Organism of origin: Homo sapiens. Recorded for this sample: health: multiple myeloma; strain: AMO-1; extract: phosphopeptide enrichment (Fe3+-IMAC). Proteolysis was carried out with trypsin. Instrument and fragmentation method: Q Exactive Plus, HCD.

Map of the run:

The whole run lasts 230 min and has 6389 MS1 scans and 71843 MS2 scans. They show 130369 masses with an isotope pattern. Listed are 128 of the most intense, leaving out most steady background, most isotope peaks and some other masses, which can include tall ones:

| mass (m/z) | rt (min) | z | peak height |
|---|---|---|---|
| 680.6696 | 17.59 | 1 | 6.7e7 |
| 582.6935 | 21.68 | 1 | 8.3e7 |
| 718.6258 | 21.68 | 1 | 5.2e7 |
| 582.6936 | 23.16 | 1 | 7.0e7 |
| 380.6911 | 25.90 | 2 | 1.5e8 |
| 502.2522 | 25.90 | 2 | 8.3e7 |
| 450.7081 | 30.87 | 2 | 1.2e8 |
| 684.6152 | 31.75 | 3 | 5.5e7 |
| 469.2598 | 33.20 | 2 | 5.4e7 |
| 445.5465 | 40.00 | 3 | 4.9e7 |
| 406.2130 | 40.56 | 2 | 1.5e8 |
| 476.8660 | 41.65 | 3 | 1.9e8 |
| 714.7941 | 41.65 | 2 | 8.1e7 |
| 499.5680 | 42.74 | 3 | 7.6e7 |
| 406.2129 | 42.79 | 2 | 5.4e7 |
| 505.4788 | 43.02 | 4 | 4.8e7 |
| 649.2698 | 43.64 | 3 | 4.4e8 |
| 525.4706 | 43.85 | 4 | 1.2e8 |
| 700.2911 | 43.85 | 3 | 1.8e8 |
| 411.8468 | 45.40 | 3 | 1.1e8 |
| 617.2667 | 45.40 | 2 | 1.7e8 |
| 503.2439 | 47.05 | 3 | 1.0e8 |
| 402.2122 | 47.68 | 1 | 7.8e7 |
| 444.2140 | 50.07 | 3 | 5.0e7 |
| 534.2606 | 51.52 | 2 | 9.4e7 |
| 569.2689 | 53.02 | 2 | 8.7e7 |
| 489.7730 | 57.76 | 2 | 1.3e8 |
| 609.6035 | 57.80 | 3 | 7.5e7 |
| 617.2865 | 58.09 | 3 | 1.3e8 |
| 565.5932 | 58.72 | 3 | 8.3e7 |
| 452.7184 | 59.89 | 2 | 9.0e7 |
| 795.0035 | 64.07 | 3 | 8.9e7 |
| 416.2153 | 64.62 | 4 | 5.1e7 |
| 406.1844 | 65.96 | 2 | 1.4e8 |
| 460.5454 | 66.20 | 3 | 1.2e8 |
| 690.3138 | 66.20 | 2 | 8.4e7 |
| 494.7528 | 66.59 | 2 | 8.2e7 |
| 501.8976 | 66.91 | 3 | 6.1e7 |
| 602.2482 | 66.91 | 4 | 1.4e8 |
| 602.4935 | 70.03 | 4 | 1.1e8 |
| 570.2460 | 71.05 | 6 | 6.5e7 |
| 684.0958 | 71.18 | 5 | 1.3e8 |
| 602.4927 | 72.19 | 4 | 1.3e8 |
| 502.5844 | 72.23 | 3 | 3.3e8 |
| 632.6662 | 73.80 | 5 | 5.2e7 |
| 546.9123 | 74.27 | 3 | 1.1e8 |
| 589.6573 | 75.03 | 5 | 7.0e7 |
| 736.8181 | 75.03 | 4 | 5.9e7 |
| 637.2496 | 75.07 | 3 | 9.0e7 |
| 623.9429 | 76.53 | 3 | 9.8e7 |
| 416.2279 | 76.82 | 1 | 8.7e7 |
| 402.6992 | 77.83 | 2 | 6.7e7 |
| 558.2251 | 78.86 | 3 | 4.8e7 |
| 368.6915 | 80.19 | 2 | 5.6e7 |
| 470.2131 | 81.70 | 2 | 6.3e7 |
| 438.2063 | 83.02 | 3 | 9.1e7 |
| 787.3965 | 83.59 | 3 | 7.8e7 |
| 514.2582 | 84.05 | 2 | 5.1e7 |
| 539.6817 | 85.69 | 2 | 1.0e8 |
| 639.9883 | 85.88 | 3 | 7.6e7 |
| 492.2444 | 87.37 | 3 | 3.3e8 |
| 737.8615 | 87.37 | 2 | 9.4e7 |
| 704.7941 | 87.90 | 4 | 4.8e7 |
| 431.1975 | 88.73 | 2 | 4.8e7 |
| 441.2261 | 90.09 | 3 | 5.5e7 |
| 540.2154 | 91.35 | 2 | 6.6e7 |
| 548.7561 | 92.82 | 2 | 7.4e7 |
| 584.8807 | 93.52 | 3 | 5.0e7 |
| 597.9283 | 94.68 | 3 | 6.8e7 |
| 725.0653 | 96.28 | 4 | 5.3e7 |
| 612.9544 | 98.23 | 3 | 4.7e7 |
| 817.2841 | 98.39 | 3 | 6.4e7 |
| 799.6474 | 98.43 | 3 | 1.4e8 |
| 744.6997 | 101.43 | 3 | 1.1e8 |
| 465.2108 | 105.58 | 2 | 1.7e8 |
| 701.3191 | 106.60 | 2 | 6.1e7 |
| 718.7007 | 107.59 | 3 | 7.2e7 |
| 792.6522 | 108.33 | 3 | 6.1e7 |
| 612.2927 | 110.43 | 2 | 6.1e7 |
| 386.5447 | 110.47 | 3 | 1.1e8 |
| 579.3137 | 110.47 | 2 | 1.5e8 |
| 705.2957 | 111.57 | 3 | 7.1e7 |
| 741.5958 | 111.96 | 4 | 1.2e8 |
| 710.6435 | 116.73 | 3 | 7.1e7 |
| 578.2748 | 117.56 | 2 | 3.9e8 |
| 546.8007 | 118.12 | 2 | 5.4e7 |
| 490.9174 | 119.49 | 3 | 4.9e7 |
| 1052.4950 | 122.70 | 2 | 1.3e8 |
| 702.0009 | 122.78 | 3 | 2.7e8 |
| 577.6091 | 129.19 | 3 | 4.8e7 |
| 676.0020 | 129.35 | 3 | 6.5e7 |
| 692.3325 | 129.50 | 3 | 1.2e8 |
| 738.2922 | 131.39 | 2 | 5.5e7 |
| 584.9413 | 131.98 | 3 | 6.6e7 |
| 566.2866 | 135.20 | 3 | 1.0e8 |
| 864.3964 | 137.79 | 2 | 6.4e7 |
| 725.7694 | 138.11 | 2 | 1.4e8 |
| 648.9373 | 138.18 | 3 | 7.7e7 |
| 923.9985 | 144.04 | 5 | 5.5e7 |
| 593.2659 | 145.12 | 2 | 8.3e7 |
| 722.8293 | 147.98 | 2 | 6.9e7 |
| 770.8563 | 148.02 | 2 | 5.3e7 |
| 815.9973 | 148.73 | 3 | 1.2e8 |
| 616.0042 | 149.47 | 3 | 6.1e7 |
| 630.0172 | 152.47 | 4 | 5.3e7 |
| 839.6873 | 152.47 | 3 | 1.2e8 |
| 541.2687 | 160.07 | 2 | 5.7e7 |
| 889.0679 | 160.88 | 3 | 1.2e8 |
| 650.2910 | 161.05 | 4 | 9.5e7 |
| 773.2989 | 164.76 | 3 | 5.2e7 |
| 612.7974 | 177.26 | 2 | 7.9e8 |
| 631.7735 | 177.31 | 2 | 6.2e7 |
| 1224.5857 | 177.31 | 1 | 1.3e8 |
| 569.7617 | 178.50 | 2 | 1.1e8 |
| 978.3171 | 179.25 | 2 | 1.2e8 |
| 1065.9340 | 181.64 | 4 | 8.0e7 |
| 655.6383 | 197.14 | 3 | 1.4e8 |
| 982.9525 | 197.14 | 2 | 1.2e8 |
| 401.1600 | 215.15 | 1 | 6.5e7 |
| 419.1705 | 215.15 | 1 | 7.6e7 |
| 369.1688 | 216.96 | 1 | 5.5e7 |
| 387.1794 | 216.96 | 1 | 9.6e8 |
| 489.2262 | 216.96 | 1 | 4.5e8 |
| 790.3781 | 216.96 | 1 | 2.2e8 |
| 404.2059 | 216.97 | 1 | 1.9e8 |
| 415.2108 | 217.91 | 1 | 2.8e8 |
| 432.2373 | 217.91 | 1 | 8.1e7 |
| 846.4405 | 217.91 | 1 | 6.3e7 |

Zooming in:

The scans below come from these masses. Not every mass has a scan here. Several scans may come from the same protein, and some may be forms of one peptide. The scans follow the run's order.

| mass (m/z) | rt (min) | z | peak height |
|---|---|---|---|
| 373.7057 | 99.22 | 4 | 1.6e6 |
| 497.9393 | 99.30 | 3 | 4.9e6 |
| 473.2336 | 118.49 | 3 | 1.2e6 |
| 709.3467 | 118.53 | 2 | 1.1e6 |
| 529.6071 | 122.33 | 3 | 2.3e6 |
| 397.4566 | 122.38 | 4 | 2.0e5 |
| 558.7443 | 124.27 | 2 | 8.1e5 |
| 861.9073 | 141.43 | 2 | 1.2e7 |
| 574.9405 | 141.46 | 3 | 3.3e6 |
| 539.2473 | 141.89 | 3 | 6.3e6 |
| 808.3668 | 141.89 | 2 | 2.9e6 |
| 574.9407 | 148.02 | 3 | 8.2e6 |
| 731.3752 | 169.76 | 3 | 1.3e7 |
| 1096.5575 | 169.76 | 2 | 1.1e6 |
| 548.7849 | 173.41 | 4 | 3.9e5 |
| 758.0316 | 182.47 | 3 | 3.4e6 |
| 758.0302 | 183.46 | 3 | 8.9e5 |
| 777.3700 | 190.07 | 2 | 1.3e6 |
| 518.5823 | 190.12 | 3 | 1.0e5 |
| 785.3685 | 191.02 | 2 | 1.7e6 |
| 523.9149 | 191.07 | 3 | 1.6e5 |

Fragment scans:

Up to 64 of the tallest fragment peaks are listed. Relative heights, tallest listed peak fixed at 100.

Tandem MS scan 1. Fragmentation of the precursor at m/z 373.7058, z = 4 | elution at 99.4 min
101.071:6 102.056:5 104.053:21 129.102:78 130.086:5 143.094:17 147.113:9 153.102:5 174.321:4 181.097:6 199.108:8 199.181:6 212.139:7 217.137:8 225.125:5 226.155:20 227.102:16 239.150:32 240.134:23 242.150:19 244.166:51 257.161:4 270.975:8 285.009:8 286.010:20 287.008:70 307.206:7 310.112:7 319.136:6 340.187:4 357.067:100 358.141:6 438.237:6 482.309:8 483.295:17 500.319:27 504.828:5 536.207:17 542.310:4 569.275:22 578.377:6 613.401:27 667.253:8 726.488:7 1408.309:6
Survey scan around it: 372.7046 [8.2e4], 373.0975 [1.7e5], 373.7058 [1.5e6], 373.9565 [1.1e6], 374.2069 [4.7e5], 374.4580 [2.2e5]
Ion assignments: y1-H2O (129.10), y2 (244.17), y5 (613.40), y4 (500.32), M immonium (104.05), y2-H2O (226.16), y4-NH3^2+ (242.15), y4-NH3 (483.30), y1 (147.11), y4-H2O (482.31), y6 (726.49), y5^2+ (307.21), Q immonium (101.07), PEM internal (358.14), E immonium (102.06), y1-NH3 (130.09), y9^2+ (542.31)
Best match: VKT[+79.9663]PEMIIQKPK
Confidence in the match: high, 99%
From: Neuroblast differentiation-associated protein AHNAK (AHNAK, Q09666)

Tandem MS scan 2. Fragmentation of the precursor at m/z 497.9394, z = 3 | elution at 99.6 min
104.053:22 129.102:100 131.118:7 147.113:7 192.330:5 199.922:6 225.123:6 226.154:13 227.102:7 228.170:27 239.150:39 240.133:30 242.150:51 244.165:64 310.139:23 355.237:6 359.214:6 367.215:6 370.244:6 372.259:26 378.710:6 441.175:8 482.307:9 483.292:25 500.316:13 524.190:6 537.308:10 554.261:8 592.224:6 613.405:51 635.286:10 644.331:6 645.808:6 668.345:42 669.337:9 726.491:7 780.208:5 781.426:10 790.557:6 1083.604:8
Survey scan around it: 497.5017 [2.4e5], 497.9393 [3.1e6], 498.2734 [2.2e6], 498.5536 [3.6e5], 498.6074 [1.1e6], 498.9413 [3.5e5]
Same neutral mass as scan 1, in a different charge state and at about the same time. Shared peaks include that scan's y1, y2, y4, y5 and y6.
Ion assignments: y1-H2O (129.10), y2 (244.17), y4-NH3^2+ (242.15), y5 (613.41), b6-H3PO4 (668.35), b2 (228.17), y3 (372.26), y4-NH3 (483.29), M immonium (104.05), y2-H2O (226.15), y4 (500.32), b7-H3PO4 (781.43), b5 (635.29), b5-H3PO4 (537.31), y4-H2O (482.31), y9 (1083.60), y6 (726.49), PE internal (227.10), y1 (147.11), y3-NH3 (355.24), IQK internal (370.24)
Best match: VKT[+79.9663]PEMIIQKPK
Confidence in the match: high, 99%
From: Neuroblast differentiation-associated protein AHNAK (AHNAK, Q09666)

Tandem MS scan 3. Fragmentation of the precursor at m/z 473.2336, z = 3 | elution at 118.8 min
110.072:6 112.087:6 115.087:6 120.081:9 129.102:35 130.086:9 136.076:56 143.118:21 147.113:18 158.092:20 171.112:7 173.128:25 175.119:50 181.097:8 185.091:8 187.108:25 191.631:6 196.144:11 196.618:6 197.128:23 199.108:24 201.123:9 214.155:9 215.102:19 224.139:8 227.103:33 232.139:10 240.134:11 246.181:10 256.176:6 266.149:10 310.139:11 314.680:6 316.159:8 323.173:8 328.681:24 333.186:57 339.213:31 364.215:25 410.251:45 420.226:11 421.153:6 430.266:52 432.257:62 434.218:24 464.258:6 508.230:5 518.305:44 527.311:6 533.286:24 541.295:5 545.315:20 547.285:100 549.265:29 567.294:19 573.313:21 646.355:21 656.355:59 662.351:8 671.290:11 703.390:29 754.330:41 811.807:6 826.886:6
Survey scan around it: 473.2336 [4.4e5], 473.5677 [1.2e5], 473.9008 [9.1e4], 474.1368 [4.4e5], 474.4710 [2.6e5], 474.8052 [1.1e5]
Ion assignments: y5 (547.29), y4 (432.26), y3 (333.19), Y immonium (136.08), y1 (175.12), b4-H3PO4 (410.25), b6-H2O (754.33), b3-H3PO4 (339.21), TV-CO internal (173.13), VD-CO internal (187.11), b5-H3PO4 (573.31), y6 (646.36), y1-NH3 (158.09), VD internal (215.10), b5 (671.29), y2 (232.14), TV internal (201.12), y3-NH3 (316.16), b2 (256.18), R-NH3 immonium (112.09), y6-H2O^2+ (314.68), b4 (508.23)
Best match: RVT[+79.9663]AYTVDVTGR
Confidence in the match: high, 99%
From: Neuroblast differentiation-associated protein AHNAK (AHNAK, Q09666)

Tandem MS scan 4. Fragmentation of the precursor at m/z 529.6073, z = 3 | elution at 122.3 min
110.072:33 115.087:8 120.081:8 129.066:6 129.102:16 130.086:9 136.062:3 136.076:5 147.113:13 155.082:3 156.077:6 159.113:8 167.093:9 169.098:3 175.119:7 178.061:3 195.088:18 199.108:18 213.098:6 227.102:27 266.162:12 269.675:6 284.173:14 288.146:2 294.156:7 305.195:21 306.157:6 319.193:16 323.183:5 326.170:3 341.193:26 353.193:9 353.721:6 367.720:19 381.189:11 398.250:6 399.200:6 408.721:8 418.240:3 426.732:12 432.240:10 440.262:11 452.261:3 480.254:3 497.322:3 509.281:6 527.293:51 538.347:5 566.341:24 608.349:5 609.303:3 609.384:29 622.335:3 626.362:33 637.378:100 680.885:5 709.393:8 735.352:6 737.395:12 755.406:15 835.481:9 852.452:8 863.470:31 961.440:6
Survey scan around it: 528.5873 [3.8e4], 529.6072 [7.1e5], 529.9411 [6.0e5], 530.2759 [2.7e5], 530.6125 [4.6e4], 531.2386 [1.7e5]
Ion assignments: b7-H3PO4 (637.38), y5 (527.29), H immonium (110.07), y6 (626.36), b9-H3PO4 (863.47), PE internal (227.10), y3 (341.19), b6-H3PO4 (566.34), b8-H3PO4^2+ (367.72), GH internal (195.09), PE-CO internal (199.11), y1-H2O (129.10), b7-H3PO4^2+ (319.19), y7 (755.41), y2 (284.17), y1 (147.11), y8^2+ (426.73), y7-H2O (737.40), y2-H2O (266.16), SVGH internal (381.19), y4 (440.26), b9-H3PO4^2+ (432.24), GH-CO internal (167.09), y1-NH3 (130.09), y14-H3PO4^2+ (709.39), y8 (852.45), VGH internal (294.16), y5-H2O (509.28), b4 (398.25), b7 (735.35), b2 (129.07), y6-H2O (608.35), y13-H3PO4^2+ (680.89), y3-H2O (323.18), PEV internal (326.17), AP internal (169.10), b5 (497.32)
Best match: AGLRVS[+79.9663]APEVSVGHK
Confidence in the match: high, 99%
From: Neuroblast differentiation-associated protein AHNAK (AHNAK, Q09666)

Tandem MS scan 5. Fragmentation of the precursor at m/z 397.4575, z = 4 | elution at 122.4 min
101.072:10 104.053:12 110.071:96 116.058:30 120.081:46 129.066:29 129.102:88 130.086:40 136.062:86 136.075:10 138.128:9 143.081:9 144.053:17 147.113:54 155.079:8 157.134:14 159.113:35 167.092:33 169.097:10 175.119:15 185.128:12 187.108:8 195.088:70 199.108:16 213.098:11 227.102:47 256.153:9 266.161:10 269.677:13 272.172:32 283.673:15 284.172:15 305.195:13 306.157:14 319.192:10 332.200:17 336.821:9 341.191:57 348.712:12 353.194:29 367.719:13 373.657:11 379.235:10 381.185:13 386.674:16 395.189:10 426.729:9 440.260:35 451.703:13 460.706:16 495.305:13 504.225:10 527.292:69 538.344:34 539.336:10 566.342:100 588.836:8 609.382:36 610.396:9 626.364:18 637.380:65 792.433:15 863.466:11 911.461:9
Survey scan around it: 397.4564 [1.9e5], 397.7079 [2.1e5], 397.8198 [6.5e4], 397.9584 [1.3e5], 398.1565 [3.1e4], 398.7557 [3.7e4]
The same neutral mass as scan 4, at another charge and at about the same time. Shared peaks include that scan's b2, y1, y2, y3, y4, y5, y6 and y8^2+.
Ion assignments: b6-H3PO4 (566.34), H immonium (110.07), y1-H2O (129.10), y5 (527.29), b7-H3PO4 (637.38), y3 (341.19), y1 (147.11), y1-NH3 (130.09), y4 (440.26), b2 (129.07), y6 (626.36), y2 (284.17), b6-H3PO4^2+ (283.67), b8-H3PO4^2+ (367.72), SVGH internal (381.19), b9-H3PO4 (863.47), a2 (101.07), y2-H2O (266.16), b7-H3PO4^2+ (319.19), y8^2+ (426.73)
Best match: AGLRVS[+79.9663]APEVSVGHK
Confidence in the match: high, 99%
From: Neuroblast differentiation-associated protein AHNAK (AHNAK, Q09666)

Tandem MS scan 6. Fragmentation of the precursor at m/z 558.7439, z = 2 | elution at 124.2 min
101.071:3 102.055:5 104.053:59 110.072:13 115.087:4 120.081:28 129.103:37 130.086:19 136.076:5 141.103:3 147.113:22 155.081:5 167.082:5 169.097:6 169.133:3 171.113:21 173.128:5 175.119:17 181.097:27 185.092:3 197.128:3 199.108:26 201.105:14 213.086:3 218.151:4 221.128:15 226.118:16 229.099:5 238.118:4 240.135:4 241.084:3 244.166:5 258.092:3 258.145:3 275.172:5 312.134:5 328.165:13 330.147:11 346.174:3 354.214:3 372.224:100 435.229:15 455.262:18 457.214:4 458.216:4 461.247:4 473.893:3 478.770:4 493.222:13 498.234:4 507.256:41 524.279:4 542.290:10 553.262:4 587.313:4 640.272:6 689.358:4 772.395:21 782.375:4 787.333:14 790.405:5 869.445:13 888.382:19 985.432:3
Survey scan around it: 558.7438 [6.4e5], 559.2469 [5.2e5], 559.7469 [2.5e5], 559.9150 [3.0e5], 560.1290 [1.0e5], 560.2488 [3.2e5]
Ion assignments: y4 (372.22), M immonium (104.05), y1-H2O (129.10), F immonium (120.08), PT-H2O internal (181.10), PT internal (199.11), y1 (147.11), PT-CO internal (171.11), y8 (888.38), y1-NH3 (130.09), y5-H3PO4 (455.26), PGA internal (226.12), y7 (787.33), a2 (201.11), y9^2+ (493.22), PTF-H2O internal (328.17), b3 (330.15), y6-H3PO4 (542.29), y6 (640.27), b3-H2O (312.13), y8-H3PO4 (790.41), PG internal (155.08), b2 (229.10), y3 (275.17), y2 (218.15), y7-H3PO4 (689.36), y4-H2O (354.21), PTF internal (346.17), y3-NH3 (258.15), y9 (985.43)
Best match: MPTFST[+79.9663]PGAK
Confidence in the match: fairly high, 90%
Other possibilities: MPTFS[+79.9663]TPGAK (very low, 10%)
Same sequence; the site is what is uncertain.
From: Neuroblast differentiation-associated protein AHNAK (AHNAK, Q09666)

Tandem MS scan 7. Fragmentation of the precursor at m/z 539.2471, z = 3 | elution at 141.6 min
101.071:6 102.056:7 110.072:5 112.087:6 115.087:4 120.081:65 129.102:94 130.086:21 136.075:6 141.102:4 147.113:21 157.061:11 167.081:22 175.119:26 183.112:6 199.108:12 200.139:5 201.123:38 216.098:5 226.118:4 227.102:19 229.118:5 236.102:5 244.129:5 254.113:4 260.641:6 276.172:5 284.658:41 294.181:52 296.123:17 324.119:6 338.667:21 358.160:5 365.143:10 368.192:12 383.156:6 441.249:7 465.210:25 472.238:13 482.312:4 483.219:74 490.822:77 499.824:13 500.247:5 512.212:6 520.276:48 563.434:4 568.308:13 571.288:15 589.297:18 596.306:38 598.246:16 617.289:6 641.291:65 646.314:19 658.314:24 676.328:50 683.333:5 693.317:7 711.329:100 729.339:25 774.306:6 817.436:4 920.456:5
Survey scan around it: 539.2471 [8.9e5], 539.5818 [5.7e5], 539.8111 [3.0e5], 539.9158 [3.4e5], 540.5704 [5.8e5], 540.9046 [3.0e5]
Ion assignments: b7-H2O (711.33), y1-H2O (129.10), b5-H2O (483.22), F immonium (120.08), y2 (294.18), y6-H3PO4 (676.33), y4 (520.28), b6-H2O (596.31), IS internal (201.12), b7 (729.34), y6-H3PO4^2+ (338.67), y1-NH3 (130.09), y1 (147.11), PE internal (227.10), y5-H3PO4 (589.30), KDID internal (472.24), PE-CO internal (199.11), b4-H2O (368.19), a1 (102.06), IS-H2O internal (183.11), y4^2+ (260.64), y6 (774.31), DI internal (229.12), AK internal (200.14), y2-H2O (276.17), KD internal (244.13)
Best match: EGAKDIDISS[+79.9663]PEFK
Confidence in the match: fairly high, 85%
Other possibilities: EGAKDIDIS[+79.9663]SPEFK (very low, 5%)
Same sequence; the site is what is uncertain.
From: Neuroblast differentiation-associated protein AHNAK (AHNAK, Q09666)

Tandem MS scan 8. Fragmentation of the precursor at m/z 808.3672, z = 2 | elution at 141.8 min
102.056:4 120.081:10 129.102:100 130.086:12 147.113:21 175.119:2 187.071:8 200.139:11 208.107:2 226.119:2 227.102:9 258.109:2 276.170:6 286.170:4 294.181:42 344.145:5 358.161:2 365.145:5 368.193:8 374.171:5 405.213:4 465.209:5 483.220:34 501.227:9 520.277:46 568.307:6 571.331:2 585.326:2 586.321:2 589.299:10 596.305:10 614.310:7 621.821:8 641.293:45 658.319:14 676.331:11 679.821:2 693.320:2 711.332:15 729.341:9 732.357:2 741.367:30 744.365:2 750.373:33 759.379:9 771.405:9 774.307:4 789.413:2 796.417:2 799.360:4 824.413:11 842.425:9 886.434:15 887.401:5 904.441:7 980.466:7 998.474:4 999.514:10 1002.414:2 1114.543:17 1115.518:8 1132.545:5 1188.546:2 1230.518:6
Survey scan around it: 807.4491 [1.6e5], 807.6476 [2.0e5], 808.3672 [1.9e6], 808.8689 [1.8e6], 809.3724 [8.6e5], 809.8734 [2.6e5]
The same neutral mass as scan 7, in a different charge state and at about the same time. The peaks in common include scan 7's b7, y1, y2, y4 and y6.
Ion assignments: y1-H2O (129.10), y4 (520.28), y2 (294.18), b5-H2O (483.22), y1 (147.11), b7-H2O (711.33), y1-NH3 (130.09), y6-H3PO4 (676.33), AK internal (200.14), b8-H2O (824.41), b6-H2O (596.31), F immonium (120.08), y5-H3PO4 (589.30), b7 (729.34), b8 (842.43), precursor-H3PO4^2+ (759.38), b5 (501.23), PE internal (227.10), b2 (187.07), y9 (1115.52), b4-H2O (368.19), y8-H3PO4 (904.44), b6 (614.31), y2-H2O (276.17), y10 (1230.52), y10-H3PO4 (1132.55), DID internal (344.15), PEF internal (374.17), y7 (887.40), y3-H2O (405.21), y6 (774.31), a1 (102.06), b10-H3PO4 (998.47), precursor-H2O^2+ (799.36), y8 (1002.41), a6 (586.32), b3 (258.11), y7-H3PO4 (789.41), y11^2+ (679.82)
Best match: EGAKDIDISS[+79.9663]PEFK
Confidence in the match: fairly high, 95%
From: Neuroblast differentiation-associated protein AHNAK (AHNAK, Q09666)

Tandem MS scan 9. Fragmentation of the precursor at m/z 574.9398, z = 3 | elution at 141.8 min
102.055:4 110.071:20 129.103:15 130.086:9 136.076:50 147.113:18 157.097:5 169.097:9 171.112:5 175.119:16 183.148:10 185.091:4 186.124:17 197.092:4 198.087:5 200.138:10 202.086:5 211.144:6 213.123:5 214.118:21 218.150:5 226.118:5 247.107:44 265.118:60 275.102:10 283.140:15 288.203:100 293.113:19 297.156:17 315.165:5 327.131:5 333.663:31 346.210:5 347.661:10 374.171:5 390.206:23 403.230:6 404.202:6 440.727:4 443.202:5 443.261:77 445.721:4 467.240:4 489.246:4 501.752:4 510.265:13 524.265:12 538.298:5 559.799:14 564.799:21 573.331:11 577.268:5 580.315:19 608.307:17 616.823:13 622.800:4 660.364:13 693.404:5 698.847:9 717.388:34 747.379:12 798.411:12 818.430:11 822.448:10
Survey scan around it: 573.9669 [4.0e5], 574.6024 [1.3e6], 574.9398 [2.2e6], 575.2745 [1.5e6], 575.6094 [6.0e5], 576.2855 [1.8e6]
Ion assignments: y2 (288.20), y7 (717.39), y1 (175.12), y6 (660.36), y8 (818.43), y5 (573.33), a2 (183.15), b2 (211.14), y3 (403.23), y11^2+ (577.27), GSAV internal (315.17)
Best match: LPSGSGAAS[+79.9663]PTGSAVDIR
Confidence in the match: fairly high, 90%
From: Neuroblast differentiation-associated protein AHNAK (AHNAK, Q09666)
Probably co-isolated: EYVNVS[+79.9663]QELHPGAAK/3 at m/z 574.60, with y1 (147.11), y2 (218.15), b2 (293.11), y4 (346.21), y5 (443.26), y7 (693.40), y8 (822.45)

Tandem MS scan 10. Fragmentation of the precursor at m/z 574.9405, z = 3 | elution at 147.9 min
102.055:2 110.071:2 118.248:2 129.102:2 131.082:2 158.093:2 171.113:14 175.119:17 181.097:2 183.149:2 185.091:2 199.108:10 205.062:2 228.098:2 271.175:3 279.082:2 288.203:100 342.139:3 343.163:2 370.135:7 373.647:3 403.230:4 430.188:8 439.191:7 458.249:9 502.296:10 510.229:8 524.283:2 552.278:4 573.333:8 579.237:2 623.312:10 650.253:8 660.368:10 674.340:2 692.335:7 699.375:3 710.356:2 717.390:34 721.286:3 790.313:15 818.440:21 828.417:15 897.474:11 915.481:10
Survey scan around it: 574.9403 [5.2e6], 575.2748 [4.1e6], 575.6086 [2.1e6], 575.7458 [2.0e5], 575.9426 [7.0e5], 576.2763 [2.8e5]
The same precursor as scan 9, but 6 min later. A modification may sit on another residue here, which would move the fragments between the two sites. The peaks in common include that scan's y1, y2, y3, y5, y6, y7 and y8.
Ion assignments: y2 (288.20), y7 (717.39), y8 (818.44), y1 (175.12), b9-H2O (790.31), AV internal (171.11), y9-H2O (897.47), y4 (502.30), PT internal (199.11), b8-H3PO4 (623.31), y9 (915.48), y6 (660.37), y9^2+ (458.25), y5 (573.33), b7 (650.25), y3 (403.23), b7-H3PO4 (552.28), b8 (721.29), y2-NH3 (271.18), y7-H2O (699.38), b9-H3PO4 (710.36), a2 (183.15), PT-H2O internal (181.10), SPTG internal (343.16), y1-NH3 (158.09), PS internal (185.09)
Best match: LPSGS[+79.9663]GAASPTGSAVDIR
Confidence in the match: low, 55%
Other possibilities: LPS[+79.9663]GSGAASPTGSAVDIR (low, 45%)
Same sequence; the site is what is uncertain.
From: Neuroblast differentiation-associated protein AHNAK (AHNAK, Q09666)

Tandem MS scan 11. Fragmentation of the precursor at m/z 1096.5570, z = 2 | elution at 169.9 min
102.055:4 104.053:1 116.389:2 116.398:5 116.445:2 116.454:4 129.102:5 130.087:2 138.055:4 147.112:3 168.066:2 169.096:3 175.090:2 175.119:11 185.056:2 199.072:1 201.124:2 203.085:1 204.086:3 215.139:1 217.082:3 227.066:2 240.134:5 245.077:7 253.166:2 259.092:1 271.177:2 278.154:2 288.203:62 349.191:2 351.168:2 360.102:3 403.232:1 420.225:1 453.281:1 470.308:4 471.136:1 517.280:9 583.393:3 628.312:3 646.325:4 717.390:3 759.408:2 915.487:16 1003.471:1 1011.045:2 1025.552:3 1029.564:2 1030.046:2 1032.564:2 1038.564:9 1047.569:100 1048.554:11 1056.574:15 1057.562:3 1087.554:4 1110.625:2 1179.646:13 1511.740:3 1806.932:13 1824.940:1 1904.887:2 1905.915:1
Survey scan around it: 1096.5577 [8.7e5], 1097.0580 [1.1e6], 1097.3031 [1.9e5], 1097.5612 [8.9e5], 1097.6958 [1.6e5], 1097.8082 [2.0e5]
Relative to scan 9, the neutral mass is about 469.30 Da heavier. Shared peaks include that scan's y1, y2, y3 and y7.
Ion assignments: precursor-H3PO4^2+ (1047.57), y2 (288.20), y9 (915.49), b13-H3PO4 (1179.65), b20-H3PO4 (1806.93), y1 (175.12), b4 (470.31), precursor-H2O^2+ (1087.55), b5 (583.39), y7 (717.39), y17-H3PO4 (1511.74), b2 (201.12), b12 (1110.63), y2-NH3 (271.18), y3 (403.23), b4-NH3 (453.28)
Best match: TVIRLPSGSGAAS[+79.9663]PTGSAVDIR
Confidence in the match: fairly high, 90%
From: Neuroblast differentiation-associated protein AHNAK (AHNAK, Q09666)

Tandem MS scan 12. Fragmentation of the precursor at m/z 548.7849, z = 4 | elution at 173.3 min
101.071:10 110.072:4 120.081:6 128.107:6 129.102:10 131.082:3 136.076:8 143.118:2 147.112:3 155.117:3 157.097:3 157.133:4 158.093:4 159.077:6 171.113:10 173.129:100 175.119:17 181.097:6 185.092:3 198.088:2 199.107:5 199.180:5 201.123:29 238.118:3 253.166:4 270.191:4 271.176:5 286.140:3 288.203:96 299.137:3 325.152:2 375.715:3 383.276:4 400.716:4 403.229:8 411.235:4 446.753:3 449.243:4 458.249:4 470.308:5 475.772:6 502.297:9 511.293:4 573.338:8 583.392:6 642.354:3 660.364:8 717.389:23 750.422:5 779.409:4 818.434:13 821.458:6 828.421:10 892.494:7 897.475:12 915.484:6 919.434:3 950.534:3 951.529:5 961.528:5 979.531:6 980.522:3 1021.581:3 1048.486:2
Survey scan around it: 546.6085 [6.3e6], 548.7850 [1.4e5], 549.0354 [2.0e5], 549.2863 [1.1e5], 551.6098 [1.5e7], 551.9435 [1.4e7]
The same neutral mass as scan 11, in a different charge state, but 3 min later. A modification may sit on another residue here, which would move the fragments between the two sites. The peaks in common include scan 11's b2, b4, b5, y1, y2, y3, y7 and y9.
Ion assignments: a2 (173.13), y2 (288.20), b2 (201.12), y7 (717.39), y1 (175.12), y8 (818.43), y9-H2O (897.48), AV internal (171.11), y4 (502.30), y6 (660.36), y5 (573.34), y3 (403.23), b10-H3PO4^2+ (475.77), AS internal (159.08), b5 (583.39), PT-H2O internal (181.10), y9 (915.48), b4 (470.31), y2-NH3 (271.18), PT internal (199.11), b11-H3PO4^2+ (511.29), y2-H2O (270.19), y9^2+ (458.25), y1-NH3 (158.09), y8-H2O^2+ (400.72), IRL internal (383.28), y9-H2O^2+ (449.24), y6-H2O (642.35), PS internal (185.09), AS-CO internal (131.08), b10-H3PO4 (950.53), SPT internal (286.14), b11-H3PO4 (1021.58), PS-CO internal (157.10), AV-CO internal (143.12)
Best match: TVIRLPSGS[+79.9663]GAASPTGSAVDIR
Confidence in the match: low, 50%
Other possibilities: TVIRLPS[+79.9663]GSGAASPTGSAVDIR (low, 45%)
Same sequence; the site is what is uncertain.
From: Neuroblast differentiation-associated protein AHNAK (AHNAK, Q09666)

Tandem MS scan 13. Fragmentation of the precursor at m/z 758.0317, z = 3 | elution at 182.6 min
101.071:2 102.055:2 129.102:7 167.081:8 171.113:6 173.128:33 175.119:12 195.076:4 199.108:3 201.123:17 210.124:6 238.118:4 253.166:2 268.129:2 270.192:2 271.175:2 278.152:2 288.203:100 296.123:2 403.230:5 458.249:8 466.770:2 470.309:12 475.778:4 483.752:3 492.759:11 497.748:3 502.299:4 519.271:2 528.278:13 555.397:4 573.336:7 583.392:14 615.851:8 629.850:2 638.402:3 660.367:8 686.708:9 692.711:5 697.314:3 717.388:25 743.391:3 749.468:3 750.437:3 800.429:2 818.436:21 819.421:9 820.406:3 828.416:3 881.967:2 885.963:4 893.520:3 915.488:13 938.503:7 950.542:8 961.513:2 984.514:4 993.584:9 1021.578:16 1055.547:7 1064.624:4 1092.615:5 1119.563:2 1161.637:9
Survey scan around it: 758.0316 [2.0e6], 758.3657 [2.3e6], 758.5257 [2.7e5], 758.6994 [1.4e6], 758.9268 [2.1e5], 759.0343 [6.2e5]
Against scan 11, this peptide measures about 79.97 Da heavier. Recurring here: that scan's b2, b4, b5, y1, y2, y3, y7 and y9.
Ion assignments: y2 (288.20), a2 (173.13), y7 (717.39), y8 (818.44), b2 (201.12), b11-H3PO4 (1021.58), b5 (583.39), y9 (915.49), y11-H3PO4^2+ (528.28), b4 (470.31), y1 (175.12), y10-H3PO4^2+ (492.76), b10-H3PO4 (950.54), y6 (660.37), y9^2+ (458.25), y11-H3PO4 (1055.55), y5 (573.34), AV internal (171.11), b12-H3PO4 (1092.62), y3 (403.23), y4 (502.30), a5 (555.40), y10-H3PO4 (984.51), b10-H3PO4^2+ (475.78), b7-H3PO4 (749.47), PT internal (199.11), b9-H3PO4 (893.52), b11 (1119.56), y2-H2O (270.19), y2-NH3 (271.18), y8-H2O (800.43)
Best match: TVIRLPS[+79.9663]GSGAAS[+79.9663]PTGSAVDIR
Confidence in the match: low, 55%
Other possibilities: TVIRLPSGS[+79.9663]GAAS[+79.9663]PTGSAVDIR (low, 40%)
Same sequence; the site is what is uncertain.
From: Neuroblast differentiation-associated protein AHNAK (AHNAK, Q09666)

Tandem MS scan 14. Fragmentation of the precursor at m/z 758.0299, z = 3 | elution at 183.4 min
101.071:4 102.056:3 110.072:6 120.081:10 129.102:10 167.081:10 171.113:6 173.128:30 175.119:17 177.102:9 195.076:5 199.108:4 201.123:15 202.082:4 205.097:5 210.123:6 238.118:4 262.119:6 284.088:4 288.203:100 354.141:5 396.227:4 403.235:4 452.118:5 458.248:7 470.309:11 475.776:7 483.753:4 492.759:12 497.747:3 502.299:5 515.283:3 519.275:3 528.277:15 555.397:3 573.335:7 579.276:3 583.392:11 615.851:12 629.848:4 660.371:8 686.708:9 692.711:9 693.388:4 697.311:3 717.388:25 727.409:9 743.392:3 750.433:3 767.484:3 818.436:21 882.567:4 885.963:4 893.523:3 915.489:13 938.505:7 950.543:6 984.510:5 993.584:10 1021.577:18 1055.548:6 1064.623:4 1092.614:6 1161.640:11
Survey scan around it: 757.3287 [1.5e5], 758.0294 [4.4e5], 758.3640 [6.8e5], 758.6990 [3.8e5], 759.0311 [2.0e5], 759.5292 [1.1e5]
Relative to scan 11, this peptide measures about 79.97 Da heavier. The peaks in common include that scan's b2, b4, b5, y1, y2, y7 and y9.
Ion assignments: y2 (288.20), a2 (173.13), y7 (717.39), y8 (818.44), b11-H3PO4 (1021.58), y1 (175.12), b2 (201.12), y11-H3PO4^2+ (528.28), y9 (915.49), y10-H3PO4^2+ (492.76), b5 (583.39), b4 (470.31), y6 (660.37), y9^2+ (458.25), b10-H3PO4^2+ (475.78), y5 (573.34), b10-H3PO4 (950.54), y11-H3PO4 (1055.55), b12-H3PO4 (1092.61), AV internal (171.11), y4 (502.30), y10-H3PO4 (984.51), PT internal (199.11), b9-H3PO4 (893.52), a5 (555.40), b7 (767.48)
Best match: TVIRLPSGS[+79.9663]GAAS[+79.9663]PTGSAVDIR
Confidence in the match: medium, 80%
Other possibilities: TVIRLPS[+79.9663]GSGAAS[+79.9663]PTGSAVDIR (very low, 20%)
Same sequence; the site is what is uncertain.
From: Neuroblast differentiation-associated protein AHNAK (AHNAK, Q09666)

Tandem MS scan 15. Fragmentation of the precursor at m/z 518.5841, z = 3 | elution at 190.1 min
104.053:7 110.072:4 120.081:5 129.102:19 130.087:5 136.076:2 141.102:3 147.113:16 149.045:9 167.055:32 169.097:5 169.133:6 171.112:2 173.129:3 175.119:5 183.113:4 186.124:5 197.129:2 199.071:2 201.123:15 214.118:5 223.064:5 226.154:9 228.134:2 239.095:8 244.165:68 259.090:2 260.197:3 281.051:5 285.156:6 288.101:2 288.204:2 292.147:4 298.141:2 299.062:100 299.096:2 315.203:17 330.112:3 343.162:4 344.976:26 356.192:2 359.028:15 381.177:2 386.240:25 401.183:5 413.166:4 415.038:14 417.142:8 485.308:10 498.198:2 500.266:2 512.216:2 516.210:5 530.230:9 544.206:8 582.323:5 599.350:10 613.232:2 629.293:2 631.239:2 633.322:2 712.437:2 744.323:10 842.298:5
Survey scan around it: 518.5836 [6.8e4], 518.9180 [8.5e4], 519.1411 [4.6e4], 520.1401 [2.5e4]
Ion assignments: y2 (244.17), y4 (386.24), y1-H2O (129.10), y3 (315.20), y1 (147.11), b2 (201.12), b7-H3PO4 (744.32), y5 (485.31), y6 (599.35), y2-H2O (226.15), b5-H3PO4 (530.23), M immonium (104.05), NVA internal (285.16), y1-NH3 (130.09), b7 (842.30), y6-NH3 (582.32), b4-H3PO4 (401.18), b2-H2O (183.11), DLN internal (343.16), a2 (173.13), b6-H3PO4 (629.29), y7 (712.44), NVAA internal (356.19)
Best match: ISMS[+79.9663]EVDLNVAAPK
Confidence in the match: fairly high, 90%
Other possibilities: IS[+79.9663]MSEVDLNVAAPK (very low, 5%)
Same sequence; the site is what is uncertain.
From: Neuroblast differentiation-associated protein AHNAK (AHNAK, Q09666)

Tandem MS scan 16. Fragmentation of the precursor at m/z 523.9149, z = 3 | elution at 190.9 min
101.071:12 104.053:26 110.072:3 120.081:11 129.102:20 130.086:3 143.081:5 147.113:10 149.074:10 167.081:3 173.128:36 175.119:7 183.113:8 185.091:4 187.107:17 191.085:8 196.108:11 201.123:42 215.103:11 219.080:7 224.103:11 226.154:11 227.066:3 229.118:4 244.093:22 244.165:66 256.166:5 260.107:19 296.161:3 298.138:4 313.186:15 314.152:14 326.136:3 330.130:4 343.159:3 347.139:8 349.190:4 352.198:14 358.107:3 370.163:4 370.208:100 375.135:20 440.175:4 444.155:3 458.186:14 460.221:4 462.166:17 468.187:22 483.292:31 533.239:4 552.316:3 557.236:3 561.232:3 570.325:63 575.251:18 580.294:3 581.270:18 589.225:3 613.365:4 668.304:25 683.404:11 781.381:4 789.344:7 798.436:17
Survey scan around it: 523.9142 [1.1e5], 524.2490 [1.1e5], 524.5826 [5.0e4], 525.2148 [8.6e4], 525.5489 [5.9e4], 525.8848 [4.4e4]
Ion assignments: y4-H3PO4 (370.21), y2 (244.17), y6-H3PO4 (570.33), b2 (201.12), a2 (173.13), y5-H3PO4 (483.29), M immonium (104.05), y6 (668.30), y4 (468.19), QD internal (244.09), y1-H2O (129.10), MQD internal (375.14), MQ internal (260.11), b5 (575.25), y5 (581.27), SMQD internal (462.17), DV-CO internal (187.11), y8-H3PO4 (798.44), y3-H3PO4 (313.19), QDVD internal (458.19), b3-H2O (314.15), Q immonium (101.07), y7-H3PO4 (683.40), DV internal (215.10), y2-H2O (226.15), y1 (147.11), SMQ internal (347.14), b2-H2O (183.11), SM-CO internal (191.09), SM internal (219.08), b7 (789.34), DL internal (229.12), DVD internal (330.13), y7 (781.38), b4 (460.22), y1-NH3 (130.09), QDV internal (343.16), b5-H2O (557.24)
Best match: ISMQDVDLSLGS[+79.9663]PK
Confidence in the match: high, 99%
From: Neuroblast differentiation-associated protein AHNAK (AHNAK, Q09666)

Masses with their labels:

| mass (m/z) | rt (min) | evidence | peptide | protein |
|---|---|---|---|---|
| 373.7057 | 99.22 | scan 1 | VKT[+79.9663]PEMIIQKPK | AHNAK |
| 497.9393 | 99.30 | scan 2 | VKT[+79.9663]PEMIIQKPK | AHNAK |
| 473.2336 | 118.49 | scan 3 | RVT[+79.9663]AYTVDVTGR | AHNAK |
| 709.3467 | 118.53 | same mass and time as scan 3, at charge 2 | RVT[+79.9663]AYTVDVTGR | AHNAK |
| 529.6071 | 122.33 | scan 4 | AGLRVS[+79.9663]APEVSVGHK | AHNAK |
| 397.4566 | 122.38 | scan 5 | AGLRVS[+79.9663]APEVSVGHK | AHNAK |
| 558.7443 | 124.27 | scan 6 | MPTFST[+79.9663]PGAK (site uncertain) | AHNAK |
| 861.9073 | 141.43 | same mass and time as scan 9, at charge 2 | LPSGSGAAS[+79.9663]PTGSAVDIR | AHNAK |
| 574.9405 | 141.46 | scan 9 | LPSGSGAAS[+79.9663]PTGSAVDIR | AHNAK |
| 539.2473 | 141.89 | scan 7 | EGAKDIDISS[+79.9663]PEFK (site uncertain) | AHNAK |
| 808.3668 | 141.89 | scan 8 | EGAKDIDISS[+79.9663]PEFK | AHNAK |
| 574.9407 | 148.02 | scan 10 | LPSGS[+79.9663]GAASPTGSAVDIR (site uncertain) | AHNAK |
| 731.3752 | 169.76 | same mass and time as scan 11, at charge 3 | TVIRLPSGSGAAS[+79.9663]PTGSAVDIR | AHNAK |
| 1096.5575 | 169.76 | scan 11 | TVIRLPSGSGAAS[+79.9663]PTGSAVDIR | AHNAK |
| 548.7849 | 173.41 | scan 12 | TVIRLPSGS[+79.9663]GAASPTGSAVDIR (site uncertain) | AHNAK |
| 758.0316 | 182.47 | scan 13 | TVIRLPS[+79.9663]GSGAAS[+79.9663]PTGSAVDIR (site uncertain) | AHNAK |
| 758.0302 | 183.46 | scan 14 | TVIRLPSGS[+79.9663]GAAS[+79.9663]PTGSAVDIR (site uncertain) | AHNAK |
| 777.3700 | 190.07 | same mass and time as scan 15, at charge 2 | ISMS[+79.9663]EVDLNVAAPK (site uncertain) | AHNAK |
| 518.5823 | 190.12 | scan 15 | ISMS[+79.9663]EVDLNVAAPK (site uncertain) | AHNAK |
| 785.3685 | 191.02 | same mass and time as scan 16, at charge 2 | ISMQDVDLSLGS[+79.9663]PK | AHNAK |
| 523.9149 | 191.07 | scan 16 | ISMQDVDLSLGS[+79.9663]PK | AHNAK |

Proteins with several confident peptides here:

- Scans 1, 2, 3, 4, 5, 6, 7, 8, 9, 10, 11, 12, 13, 14, 15 and 16: 9 peptides of Neuroblast differentiation-associated protein AHNAK (AHNAK, Q09666). These scans cover residues 156-181, 204-225, 327-341, 488-513, 569-582 and 633-642 of its 5890 residues.